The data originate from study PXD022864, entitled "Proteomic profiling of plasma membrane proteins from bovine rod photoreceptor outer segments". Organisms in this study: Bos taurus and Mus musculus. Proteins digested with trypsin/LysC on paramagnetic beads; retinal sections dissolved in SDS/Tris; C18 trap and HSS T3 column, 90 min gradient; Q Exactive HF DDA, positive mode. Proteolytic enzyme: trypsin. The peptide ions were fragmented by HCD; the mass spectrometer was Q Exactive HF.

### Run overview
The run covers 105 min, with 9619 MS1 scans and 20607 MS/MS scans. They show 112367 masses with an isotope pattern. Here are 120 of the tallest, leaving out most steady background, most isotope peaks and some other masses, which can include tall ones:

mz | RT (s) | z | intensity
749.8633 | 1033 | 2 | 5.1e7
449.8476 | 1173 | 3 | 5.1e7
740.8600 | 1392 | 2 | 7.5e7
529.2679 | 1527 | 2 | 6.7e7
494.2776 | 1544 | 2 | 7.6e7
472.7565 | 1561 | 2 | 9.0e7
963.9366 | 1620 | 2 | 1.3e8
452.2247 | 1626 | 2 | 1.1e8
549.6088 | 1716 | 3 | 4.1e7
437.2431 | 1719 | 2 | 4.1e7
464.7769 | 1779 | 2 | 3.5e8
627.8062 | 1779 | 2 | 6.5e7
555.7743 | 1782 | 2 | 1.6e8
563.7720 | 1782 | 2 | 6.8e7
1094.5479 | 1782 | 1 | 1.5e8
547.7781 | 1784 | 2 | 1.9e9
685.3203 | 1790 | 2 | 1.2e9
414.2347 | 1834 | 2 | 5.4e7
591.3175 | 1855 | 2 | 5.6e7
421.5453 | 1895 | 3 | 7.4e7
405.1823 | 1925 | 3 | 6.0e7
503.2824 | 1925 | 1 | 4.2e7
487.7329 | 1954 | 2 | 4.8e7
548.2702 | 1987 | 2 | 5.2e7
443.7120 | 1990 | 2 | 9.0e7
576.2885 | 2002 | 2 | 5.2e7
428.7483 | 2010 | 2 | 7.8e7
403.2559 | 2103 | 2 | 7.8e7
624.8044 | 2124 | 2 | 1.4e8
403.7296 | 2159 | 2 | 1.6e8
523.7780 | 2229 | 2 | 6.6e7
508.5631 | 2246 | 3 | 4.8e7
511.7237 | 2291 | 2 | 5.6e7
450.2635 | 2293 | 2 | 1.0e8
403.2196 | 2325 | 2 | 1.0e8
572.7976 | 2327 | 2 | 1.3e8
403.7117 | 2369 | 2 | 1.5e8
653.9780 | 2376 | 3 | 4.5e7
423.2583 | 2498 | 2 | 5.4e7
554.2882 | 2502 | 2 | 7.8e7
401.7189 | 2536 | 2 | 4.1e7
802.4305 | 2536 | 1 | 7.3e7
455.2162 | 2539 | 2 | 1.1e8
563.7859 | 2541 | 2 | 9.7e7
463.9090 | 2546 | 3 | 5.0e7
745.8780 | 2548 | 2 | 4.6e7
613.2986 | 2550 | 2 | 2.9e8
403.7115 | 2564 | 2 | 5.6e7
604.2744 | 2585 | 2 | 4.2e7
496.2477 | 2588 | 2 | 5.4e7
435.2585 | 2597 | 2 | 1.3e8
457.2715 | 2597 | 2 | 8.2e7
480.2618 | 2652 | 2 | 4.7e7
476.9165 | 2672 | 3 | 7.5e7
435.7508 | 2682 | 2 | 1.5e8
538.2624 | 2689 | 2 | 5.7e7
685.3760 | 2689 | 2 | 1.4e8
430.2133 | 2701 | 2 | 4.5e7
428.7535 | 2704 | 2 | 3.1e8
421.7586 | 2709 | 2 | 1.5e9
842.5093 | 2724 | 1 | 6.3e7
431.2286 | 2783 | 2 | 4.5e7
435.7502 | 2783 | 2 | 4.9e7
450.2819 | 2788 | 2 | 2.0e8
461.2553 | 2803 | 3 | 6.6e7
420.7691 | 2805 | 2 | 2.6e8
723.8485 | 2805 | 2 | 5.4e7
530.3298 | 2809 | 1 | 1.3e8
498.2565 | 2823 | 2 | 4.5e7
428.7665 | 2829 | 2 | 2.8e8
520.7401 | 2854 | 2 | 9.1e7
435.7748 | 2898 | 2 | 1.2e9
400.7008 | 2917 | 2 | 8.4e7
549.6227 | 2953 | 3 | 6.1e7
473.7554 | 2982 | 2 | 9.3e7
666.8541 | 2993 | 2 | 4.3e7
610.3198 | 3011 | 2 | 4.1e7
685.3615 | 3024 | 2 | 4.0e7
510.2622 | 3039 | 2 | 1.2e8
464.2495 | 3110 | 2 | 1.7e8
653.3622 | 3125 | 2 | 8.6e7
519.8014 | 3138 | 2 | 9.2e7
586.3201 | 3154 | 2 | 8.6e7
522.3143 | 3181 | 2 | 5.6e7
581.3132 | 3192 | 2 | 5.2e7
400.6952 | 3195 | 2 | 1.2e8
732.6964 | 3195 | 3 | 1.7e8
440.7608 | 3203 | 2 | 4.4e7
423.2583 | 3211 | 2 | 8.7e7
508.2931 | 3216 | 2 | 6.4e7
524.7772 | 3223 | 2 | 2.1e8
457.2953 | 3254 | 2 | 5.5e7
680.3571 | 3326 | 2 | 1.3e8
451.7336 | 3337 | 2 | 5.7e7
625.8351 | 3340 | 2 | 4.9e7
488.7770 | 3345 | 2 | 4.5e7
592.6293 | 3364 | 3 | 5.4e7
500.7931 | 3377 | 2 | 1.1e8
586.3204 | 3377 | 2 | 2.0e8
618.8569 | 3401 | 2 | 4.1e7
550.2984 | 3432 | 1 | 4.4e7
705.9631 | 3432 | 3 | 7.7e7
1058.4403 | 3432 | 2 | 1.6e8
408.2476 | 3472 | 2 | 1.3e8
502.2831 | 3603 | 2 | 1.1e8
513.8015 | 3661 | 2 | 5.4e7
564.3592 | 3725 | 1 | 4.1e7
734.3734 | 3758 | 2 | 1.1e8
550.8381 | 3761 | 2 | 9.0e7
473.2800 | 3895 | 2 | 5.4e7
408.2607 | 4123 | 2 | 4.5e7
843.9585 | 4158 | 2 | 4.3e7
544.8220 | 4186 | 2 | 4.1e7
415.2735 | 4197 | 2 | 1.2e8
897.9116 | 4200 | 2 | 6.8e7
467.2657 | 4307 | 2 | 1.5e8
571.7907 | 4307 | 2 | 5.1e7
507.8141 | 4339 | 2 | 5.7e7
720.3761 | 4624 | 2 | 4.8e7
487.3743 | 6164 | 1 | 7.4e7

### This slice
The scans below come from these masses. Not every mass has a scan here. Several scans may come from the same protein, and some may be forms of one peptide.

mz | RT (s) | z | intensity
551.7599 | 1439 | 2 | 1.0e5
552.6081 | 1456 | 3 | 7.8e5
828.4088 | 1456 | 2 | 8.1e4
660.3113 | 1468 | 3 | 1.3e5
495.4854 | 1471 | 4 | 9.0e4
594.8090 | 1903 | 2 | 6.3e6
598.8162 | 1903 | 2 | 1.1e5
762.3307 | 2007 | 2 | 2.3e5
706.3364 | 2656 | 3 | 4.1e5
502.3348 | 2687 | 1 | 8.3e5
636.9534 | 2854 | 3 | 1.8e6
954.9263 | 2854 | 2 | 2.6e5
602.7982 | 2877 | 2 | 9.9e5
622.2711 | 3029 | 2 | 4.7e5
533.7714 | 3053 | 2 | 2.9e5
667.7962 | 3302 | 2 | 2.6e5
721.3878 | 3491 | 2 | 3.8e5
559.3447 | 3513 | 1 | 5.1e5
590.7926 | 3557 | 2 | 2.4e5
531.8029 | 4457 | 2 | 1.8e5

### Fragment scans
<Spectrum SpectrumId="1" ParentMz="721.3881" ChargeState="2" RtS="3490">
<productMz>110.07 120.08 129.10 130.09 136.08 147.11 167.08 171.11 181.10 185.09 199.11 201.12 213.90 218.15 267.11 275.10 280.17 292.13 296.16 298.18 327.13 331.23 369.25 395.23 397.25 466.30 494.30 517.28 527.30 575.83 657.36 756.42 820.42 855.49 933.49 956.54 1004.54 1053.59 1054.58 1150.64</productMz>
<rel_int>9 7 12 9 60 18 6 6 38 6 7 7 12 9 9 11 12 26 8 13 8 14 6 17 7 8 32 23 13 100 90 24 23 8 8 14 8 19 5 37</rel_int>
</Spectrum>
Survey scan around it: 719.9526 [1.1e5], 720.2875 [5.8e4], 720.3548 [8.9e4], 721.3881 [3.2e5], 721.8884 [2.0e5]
Likeliest peptide: unidentified

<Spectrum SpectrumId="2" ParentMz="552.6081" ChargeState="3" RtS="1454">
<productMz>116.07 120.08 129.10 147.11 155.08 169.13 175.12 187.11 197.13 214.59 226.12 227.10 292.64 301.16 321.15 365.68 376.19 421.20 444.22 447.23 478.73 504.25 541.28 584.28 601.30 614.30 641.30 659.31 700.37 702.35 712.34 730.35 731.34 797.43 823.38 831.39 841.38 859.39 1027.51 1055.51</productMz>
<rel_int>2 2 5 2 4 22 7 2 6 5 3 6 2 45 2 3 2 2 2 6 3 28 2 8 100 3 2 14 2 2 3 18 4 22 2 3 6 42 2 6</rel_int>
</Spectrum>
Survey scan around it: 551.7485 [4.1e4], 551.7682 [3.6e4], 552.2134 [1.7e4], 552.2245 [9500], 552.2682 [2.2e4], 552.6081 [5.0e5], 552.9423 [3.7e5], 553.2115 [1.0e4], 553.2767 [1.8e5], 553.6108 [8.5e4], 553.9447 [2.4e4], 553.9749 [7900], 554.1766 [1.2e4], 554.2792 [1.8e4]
Likeliest peptide: KGGGGTGSGAEPVPGASNR
Probability correct: 0.99
Not ruled out: -
Fragment matches: 155.08 = int(PG); 169.13 = int(PV-CO); 175.12 = y1; 197.13 = int(PV); 226.12 = b3-NH3; 227.10 = int(EP); 292.64 = b8-H2O 2+; 301.16 = y6 2+; 321.15 = b9-H2O 2+; 365.68 = b10 2+; 376.19 = y3; 421.20 = b11-H2O 2+; 447.23 = y4; 478.73 = b12 2+; 504.25 = y5; 584.28 = b8-H2O; 601.30 = y6; 641.30 = b9-H2O; 659.31 = b9; 700.37 = y7; 702.35 = a10; 712.34 = b10-H2O; 730.35 = b10; 797.43 = y8; 831.39 = a11; 841.38 = b11-H2O; 859.39 = b11; 1027.51 = a13; 1055.51 = b13

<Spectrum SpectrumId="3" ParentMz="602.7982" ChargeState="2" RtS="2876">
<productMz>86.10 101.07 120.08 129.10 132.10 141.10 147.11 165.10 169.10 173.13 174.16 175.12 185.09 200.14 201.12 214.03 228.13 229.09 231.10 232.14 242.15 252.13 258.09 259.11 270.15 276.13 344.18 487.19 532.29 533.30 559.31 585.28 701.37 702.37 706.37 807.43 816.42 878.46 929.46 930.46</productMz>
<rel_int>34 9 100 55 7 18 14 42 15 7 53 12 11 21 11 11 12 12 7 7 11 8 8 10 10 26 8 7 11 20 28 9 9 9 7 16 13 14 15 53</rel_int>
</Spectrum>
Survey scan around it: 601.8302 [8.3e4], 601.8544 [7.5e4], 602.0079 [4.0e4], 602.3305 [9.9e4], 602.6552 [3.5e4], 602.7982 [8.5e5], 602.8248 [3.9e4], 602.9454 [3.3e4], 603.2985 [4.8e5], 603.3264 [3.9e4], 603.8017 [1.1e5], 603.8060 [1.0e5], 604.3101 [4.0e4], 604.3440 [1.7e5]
Likeliest peptide: FQNNVPC(+57.02)LGR
Probability correct: 0.90
Not ruled out: -
Fragment matches: 86.10 = imm(L/I); 101.07 = imm(Q); 120.08 = imm(F); 175.12 = y1; 232.14 = y2; 259.11 = b2-NH3; 276.13 = b2; 487.19 = b4-NH3; 585.28 = b5-H2O; 701.37 = y6; 929.46 = y8

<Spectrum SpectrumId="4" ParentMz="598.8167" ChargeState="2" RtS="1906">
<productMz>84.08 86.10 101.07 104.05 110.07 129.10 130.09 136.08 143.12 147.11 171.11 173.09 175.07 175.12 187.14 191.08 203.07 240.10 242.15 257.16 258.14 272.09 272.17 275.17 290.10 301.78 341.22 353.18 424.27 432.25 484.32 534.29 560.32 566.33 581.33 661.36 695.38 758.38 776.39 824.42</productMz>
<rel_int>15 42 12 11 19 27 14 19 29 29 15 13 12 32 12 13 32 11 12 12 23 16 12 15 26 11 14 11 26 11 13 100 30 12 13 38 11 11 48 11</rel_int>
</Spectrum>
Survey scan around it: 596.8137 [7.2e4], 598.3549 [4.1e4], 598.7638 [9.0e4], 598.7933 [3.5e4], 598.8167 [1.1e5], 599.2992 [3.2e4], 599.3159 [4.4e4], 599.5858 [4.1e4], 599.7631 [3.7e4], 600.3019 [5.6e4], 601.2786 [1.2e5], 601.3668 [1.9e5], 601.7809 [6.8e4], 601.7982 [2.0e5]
Likeliest peptide: GITTEEAAPTAK(+8.01)
Probability correct: 0.80
Not ruled out: another sequence or form (confidence 0.20)
Fragment matches: 86.10 = imm(L/I); 143.12 = a2; 171.11 = b2; 272.17 = b3; 424.27 = y4; 566.33 = y6; 695.38 = y7; 824.42 = y8

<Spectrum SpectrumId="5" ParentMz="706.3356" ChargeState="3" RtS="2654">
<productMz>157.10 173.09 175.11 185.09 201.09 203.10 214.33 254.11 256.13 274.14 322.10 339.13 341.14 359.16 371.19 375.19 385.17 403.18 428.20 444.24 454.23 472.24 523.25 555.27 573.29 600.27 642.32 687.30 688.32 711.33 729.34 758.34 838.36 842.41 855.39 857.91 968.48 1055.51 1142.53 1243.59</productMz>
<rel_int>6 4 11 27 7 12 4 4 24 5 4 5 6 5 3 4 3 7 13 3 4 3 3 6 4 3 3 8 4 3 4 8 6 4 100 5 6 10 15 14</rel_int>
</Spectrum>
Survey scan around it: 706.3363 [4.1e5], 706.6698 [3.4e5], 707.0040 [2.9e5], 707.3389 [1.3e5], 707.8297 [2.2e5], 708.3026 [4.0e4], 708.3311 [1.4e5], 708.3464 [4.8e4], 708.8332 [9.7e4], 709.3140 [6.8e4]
Likeliest peptide: TTAEPSSSLTSSIPASC(+57.02)HQR
Probability correct: 0.99
Not ruled out: -
Fragment matches: 173.09 = int(TA); 175.11 = a2; 185.09 = b2-H2O; 201.09 = int(AE); 203.10 = b2; 256.13 = b3-H2O; 274.14 = b3; 359.16 = int(PSSS); 375.19 = a4; 385.17 = b4-H2O; 403.18 = b4; 428.20 = y7 2+; 472.24 = int(PSSSL); 573.29 = int(PSSSLT); 600.27 = y4; 687.30 = y5; 758.34 = y6; 838.36 = y7-NH3; 855.39 = y7; 857.91 = y16 2+; 968.48 = y8; 1055.51 = y9; 1142.53 = y10; 1243.59 = y11

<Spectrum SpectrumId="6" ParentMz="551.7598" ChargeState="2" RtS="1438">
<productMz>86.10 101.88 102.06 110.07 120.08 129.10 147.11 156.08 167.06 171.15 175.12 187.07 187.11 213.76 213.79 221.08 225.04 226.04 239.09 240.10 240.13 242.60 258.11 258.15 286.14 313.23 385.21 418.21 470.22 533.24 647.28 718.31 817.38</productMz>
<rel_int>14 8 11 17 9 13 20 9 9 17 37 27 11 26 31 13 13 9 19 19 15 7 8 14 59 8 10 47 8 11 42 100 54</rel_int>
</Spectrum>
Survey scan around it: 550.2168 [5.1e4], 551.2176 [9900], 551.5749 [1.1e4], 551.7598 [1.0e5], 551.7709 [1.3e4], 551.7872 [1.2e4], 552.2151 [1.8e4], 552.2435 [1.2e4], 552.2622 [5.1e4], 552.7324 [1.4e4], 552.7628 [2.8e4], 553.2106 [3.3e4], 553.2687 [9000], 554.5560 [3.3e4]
Likeliest peptide: ADVVANDAGDR
Probability correct: 0.99
Not ruled out: -
Fragment matches: 175.12 = y1; 187.07 = b2; 258.15 = a3; 286.14 = b3; 385.21 = b4; 418.21 = y4; 533.24 = y5; 647.28 = y6; 718.31 = y7; 817.38 = y8

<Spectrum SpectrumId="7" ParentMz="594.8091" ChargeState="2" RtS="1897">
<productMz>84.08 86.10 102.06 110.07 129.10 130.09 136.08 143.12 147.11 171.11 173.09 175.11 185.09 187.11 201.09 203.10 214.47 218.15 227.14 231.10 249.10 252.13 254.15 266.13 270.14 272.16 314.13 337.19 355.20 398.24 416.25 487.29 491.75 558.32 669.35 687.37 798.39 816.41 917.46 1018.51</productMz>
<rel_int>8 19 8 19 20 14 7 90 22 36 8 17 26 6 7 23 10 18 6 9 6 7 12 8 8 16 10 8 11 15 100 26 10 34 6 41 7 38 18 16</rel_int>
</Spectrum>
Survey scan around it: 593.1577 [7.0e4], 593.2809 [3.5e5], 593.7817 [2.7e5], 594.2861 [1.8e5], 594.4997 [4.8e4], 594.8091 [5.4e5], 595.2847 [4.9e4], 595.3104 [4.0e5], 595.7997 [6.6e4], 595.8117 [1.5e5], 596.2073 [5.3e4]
Likeliest peptide: GITTEEAAPTAK
Probability correct: 0.99
Not ruled out: -
Fragment matches: 84.08 = imm(K-NH3); 86.10 = imm(L/I); 102.06 = imm(E); 129.10 = y1-H2O; 130.09 = y1-NH3; 143.12 = a2; 147.11 = y1; 171.11 = b2; 173.09 = int(TA); 175.11 = int(TT-CO); 185.09 = int(TT-H2O); 201.09 = int(EA); 203.10 = int(TT); 218.15 = y2; 231.10 = int(TE); 252.13 = int(APT-H2O); 254.15 = b3-H2O; 270.14 = int(APT); 272.16 = b3; 355.20 = b4-H2O; 398.24 = y4-H2O; 416.25 = y4; 487.29 = y5; 558.32 = y6; 669.35 = y7-H2O; 687.37 = y7; 816.41 = y8; 917.46 = y9; 1018.51 = y10

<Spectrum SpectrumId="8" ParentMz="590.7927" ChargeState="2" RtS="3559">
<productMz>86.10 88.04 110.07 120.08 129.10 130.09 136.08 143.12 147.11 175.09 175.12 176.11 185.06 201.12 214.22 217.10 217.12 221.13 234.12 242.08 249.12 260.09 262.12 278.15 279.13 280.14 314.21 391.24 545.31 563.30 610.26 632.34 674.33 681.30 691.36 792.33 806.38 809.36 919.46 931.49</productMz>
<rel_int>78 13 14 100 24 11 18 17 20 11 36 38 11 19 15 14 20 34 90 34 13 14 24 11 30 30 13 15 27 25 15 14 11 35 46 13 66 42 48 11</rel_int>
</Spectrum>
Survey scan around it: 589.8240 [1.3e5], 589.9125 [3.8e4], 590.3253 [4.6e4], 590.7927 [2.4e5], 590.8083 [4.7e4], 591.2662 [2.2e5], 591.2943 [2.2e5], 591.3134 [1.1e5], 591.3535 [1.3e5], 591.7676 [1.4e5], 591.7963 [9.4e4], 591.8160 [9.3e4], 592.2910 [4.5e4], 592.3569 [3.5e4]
Likeliest peptide: NFLDQGMVTR
Probability correct: 0.99
Not ruled out: -
Fragment matches: 86.10 = imm(L/I); 88.04 = imm(D); 120.08 = imm(F); 175.12 = y1; 201.12 = int(VT); 234.12 = a2; 262.12 = b2; 563.30 = y5; 674.33 = y6-NH3; 691.36 = y6; 806.38 = y7; 919.46 = y8

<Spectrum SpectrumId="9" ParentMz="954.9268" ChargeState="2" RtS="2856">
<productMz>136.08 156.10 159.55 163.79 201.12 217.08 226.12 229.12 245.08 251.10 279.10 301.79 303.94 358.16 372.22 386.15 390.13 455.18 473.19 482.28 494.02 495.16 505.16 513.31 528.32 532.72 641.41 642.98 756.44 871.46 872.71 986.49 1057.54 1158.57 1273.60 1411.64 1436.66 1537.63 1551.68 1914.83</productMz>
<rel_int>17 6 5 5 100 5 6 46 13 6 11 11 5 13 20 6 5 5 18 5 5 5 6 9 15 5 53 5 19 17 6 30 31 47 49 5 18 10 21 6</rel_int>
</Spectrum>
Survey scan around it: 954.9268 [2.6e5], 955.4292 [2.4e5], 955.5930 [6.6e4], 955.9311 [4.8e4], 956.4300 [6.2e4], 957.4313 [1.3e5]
Likeliest peptide: DIEDYDTADDDLRPQK
Probability correct: 0.99
Not ruled out: -
Fragment matches: 136.08 = imm(Y); 201.12 = a2; 217.08 = int(DT); 226.12 = int(PQ); 229.12 = b2; 245.08 = int(ED); 251.10 = int(DY-CO); 279.10 = int(DY); 358.16 = b3; 372.22 = y3; 455.18 = b4-H2O; 473.19 = b4; 528.32 = y4; 641.41 = y5; 756.44 = y6; 871.46 = y7; 986.49 = y8; 1057.54 = y9; 1158.57 = y10; 1273.60 = y11; 1436.66 = y12; 1537.63 = b13; 1551.68 = y13

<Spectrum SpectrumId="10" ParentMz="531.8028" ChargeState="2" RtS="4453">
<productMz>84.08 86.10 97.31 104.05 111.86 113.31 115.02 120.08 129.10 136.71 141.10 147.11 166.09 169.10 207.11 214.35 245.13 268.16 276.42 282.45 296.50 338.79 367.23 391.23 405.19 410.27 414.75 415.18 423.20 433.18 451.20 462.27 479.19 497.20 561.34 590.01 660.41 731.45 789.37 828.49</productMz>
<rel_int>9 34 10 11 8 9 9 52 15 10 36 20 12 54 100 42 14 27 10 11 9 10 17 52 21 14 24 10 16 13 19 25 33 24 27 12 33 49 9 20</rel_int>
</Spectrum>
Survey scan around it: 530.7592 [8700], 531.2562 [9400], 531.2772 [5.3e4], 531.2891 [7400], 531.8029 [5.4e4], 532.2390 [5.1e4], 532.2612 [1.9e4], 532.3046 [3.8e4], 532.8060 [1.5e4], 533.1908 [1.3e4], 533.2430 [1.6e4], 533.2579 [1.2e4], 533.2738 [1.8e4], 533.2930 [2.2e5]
Likeliest peptide: SFPAVVAPFK
Probability correct: 0.99
Not ruled out: -
Fragment matches: 84.08 = imm(K-NH3); 120.08 = imm(F); 129.10 = y1-H2O; 141.10 = int(PA-CO); 147.11 = y1; 169.10 = int(PA); 207.11 = a2; 245.13 = int(FP); 268.16 = int(PAV); 367.23 = int(PAVV); 391.23 = y3; 414.75 = y8 2+; 462.27 = y4; 561.34 = y5; 660.41 = y6; 731.45 = y7; 828.49 = y8

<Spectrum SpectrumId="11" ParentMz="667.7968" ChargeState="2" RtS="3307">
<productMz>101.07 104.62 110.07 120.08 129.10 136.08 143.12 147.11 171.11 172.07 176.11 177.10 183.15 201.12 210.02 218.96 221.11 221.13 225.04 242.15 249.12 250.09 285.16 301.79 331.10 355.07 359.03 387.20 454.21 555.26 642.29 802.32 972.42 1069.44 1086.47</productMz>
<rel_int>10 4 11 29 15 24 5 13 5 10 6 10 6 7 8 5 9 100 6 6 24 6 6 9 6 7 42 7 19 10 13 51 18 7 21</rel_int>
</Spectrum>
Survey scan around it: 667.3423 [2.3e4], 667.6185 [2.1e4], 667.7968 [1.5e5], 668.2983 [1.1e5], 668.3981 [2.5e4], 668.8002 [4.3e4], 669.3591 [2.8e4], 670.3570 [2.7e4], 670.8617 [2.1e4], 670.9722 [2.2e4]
Likeliest peptide: TFNGIC(+57.02)STC(+57.02)FK
Probability correct: 0.99
Not ruled out: -
Fragment matches: 120.08 = imm(F); 129.10 = y1-H2O; 143.12 = int(GI-CO); 147.11 = y1; 171.11 = int(GI); 172.07 = int(NG); 221.13 = a2; 249.12 = b2; 285.16 = int(NGI); 454.21 = y3; 555.26 = y4; 642.29 = y5; 802.32 = y6; 972.42 = y8; 1069.44 = y9-NH3; 1086.47 = y9

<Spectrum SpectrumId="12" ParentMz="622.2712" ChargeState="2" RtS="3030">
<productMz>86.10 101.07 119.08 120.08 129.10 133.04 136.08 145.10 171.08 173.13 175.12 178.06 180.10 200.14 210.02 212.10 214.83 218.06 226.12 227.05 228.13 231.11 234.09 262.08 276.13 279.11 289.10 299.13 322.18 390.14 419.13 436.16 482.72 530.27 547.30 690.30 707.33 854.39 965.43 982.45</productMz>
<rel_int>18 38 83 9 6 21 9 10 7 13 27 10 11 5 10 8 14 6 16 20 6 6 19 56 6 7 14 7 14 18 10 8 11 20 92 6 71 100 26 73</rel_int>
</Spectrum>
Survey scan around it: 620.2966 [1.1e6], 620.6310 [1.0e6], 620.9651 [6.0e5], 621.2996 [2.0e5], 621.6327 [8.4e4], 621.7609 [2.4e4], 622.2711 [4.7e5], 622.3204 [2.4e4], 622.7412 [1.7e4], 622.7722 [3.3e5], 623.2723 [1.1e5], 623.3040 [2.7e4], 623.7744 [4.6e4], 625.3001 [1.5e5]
Likeliest peptide: TC(+57.02)QFC(+57.02)PQFR
Probability correct: 0.99
Not ruled out: -
Fragment matches: 101.07 = imm(Q); 120.08 = imm(F); 133.04 = imm(C(cam)); 175.12 = y1; 226.12 = int(PQ); 234.09 = a2; 262.08 = b2; 276.13 = int(QF); 289.10 = int(C(+57.02)Q); 322.18 = y2; 390.14 = b3; 436.16 = int(C(+57.02)QF); 530.27 = y4-NH3; 547.30 = y4; 690.30 = y5-NH3; 707.33 = y5; 854.39 = y6; 965.43 = y7-NH3; 982.45 = y7

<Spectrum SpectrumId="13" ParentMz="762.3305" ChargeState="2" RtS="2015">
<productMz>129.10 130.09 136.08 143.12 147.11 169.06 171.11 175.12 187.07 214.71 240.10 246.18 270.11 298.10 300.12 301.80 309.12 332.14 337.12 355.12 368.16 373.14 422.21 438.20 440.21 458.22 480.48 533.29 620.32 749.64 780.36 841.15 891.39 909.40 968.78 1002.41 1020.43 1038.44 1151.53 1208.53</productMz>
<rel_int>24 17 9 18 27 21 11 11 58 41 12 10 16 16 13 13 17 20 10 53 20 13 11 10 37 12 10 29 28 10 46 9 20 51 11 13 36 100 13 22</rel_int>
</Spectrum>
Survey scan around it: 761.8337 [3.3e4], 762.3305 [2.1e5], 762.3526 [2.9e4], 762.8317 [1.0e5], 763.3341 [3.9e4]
Likeliest peptide: EGEGIEEC(+57.02)SGTEVK
Probability correct: 0.99
Not ruled out: -
Fragment matches: 129.10 = y1-H2O; 130.09 = y1-NH3; 143.12 = int(GI-CO); 147.11 = y1; 169.06 = b2-H2O; 171.11 = int(GI); 187.07 = b2; 246.18 = y2; 298.10 = b3-H2O; 355.12 = b4-H2O; 373.14 = b4; 533.29 = y5; 620.32 = y6; 780.36 = y7; 891.39 = y8-H2O; 909.40 = y8; 1020.43 = y9-H2O; 1038.44 = y9; 1151.53 = y10

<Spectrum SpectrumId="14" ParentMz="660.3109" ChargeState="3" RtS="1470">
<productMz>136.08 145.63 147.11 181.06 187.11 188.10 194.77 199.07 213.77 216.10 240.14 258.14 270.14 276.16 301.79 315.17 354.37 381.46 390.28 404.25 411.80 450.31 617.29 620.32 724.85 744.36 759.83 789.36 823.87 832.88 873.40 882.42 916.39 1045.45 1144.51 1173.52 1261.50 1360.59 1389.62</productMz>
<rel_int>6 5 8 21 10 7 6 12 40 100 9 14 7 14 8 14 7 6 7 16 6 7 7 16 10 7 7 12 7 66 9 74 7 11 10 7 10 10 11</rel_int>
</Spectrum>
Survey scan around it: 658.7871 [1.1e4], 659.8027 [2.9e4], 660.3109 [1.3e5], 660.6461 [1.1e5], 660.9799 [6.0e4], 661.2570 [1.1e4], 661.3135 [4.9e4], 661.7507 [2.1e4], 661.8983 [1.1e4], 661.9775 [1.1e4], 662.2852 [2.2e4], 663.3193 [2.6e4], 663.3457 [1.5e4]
Likeliest peptide: SQVSEEEGREVESEKEK
Probability correct: 0.99
Not ruled out: -
Fragment matches: 147.11 = y1; 187.11 = int(VS); 188.10 = a2; 199.07 = b2-NH3; 216.10 = b2; 258.14 = y2-H2O; 276.16 = y2; 315.17 = b3; 404.25 = y3; 620.32 = y5; 724.85 = y12 2+; 789.36 = y13 2+; 823.87 = y14-H2O 2+; 832.88 = y14 2+; 882.42 = y15 2+

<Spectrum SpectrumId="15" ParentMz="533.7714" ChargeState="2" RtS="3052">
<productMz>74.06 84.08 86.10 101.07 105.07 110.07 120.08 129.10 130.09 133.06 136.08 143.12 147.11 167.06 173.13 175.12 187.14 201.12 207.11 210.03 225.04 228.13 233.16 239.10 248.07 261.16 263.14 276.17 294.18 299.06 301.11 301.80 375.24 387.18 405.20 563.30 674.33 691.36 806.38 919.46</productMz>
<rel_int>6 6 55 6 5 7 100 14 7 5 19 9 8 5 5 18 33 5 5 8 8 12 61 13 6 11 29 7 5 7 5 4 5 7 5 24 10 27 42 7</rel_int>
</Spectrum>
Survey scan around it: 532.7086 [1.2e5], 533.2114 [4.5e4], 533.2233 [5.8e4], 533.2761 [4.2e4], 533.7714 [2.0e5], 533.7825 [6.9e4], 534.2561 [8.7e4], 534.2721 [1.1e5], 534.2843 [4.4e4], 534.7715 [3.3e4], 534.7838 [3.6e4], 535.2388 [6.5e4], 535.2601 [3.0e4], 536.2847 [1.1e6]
Relative to scan 8, the neutral mass is about 114.04 Da lighter. Shared peaks include that scan's y1, y5, y6, y7 and y8.
Likeliest peptide: FLDQGMVTR
Probability correct: 0.99
Not ruled out: -
Fragment matches: 74.06 = imm(T); 86.10 = imm(L/I); 101.07 = imm(Q); 120.08 = imm(F); 173.13 = int(VT-CO); 175.12 = y1; 201.12 = int(VT); 233.16 = a2; 261.16 = b2; 276.17 = y2; 301.11 = int(DQG); 375.24 = y3; 563.30 = y5; 674.33 = y6-NH3; 691.36 = y6; 806.38 = y7; 919.46 = y8

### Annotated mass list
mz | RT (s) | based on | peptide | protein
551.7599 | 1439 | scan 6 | ADVVANDAGDR | Hspa14
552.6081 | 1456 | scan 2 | KGGGGTGSGAEPVPGASNR | Unc119
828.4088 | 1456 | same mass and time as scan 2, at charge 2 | KGGGGTGSGAEPVPGASNR | Unc119
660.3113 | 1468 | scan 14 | SQVSEEEGREVESEKEK | Epb41
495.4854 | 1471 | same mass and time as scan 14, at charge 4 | SQVSEEEGREVESEKEK | Epb41
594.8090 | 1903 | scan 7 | GITTEEAAPTAK | Grk1
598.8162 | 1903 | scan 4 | GITTEEAAPTAK(+8.01) (uncertain) | Grk1, if the peptide is right
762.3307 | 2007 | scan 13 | EGEGIEEC(+57.02)SGTEVK | Epb41
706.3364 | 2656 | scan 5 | TTAEPSSSLTSSIPASC(+57.02)HQR | Tnfaip3
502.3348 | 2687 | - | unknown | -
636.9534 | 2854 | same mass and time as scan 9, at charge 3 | DIEDYDTADDDLRPQK | Grk1
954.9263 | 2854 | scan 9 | DIEDYDTADDDLRPQK | Grk1
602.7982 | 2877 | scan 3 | FQNNVPC(+57.02)LGR | Tnfaip3
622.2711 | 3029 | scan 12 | TC(+57.02)QFC(+57.02)PQFR | Tnfaip3
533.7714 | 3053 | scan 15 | FLDQGMVTR | Grk1
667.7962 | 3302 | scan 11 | TFNGIC(+57.02)STC(+57.02)FK | Tnfaip3
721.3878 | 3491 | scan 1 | unknown | -
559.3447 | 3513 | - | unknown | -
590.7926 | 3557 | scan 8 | NFLDQGMVTR | Grk1
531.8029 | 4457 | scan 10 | SFPAVVAPFK | Gars1

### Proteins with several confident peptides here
- Scans 3, 5, 11 and 12: 4 peptides of Tumor necrosis factor alpha-induced protein 3 (Tnfaip3, Q60769). These scans cover residues 53-61, 516-526, 528-547 and 636-645 of its 775 residues.
- Scans 7, 8, 9 and 15: 4 peptides of Rhodopsin kinase GRK1 (Grk1, Q9WVL4). These scans cover residues 91-106, 124-133 and 546-557 of its 564 residues. Scan 4 may belong here too.
- Scans 13 and 14: 2 peptides of Protein 4.1 (Epb41, P48193). These scans cover residues 94-110 and 174-187 of its 858 residues.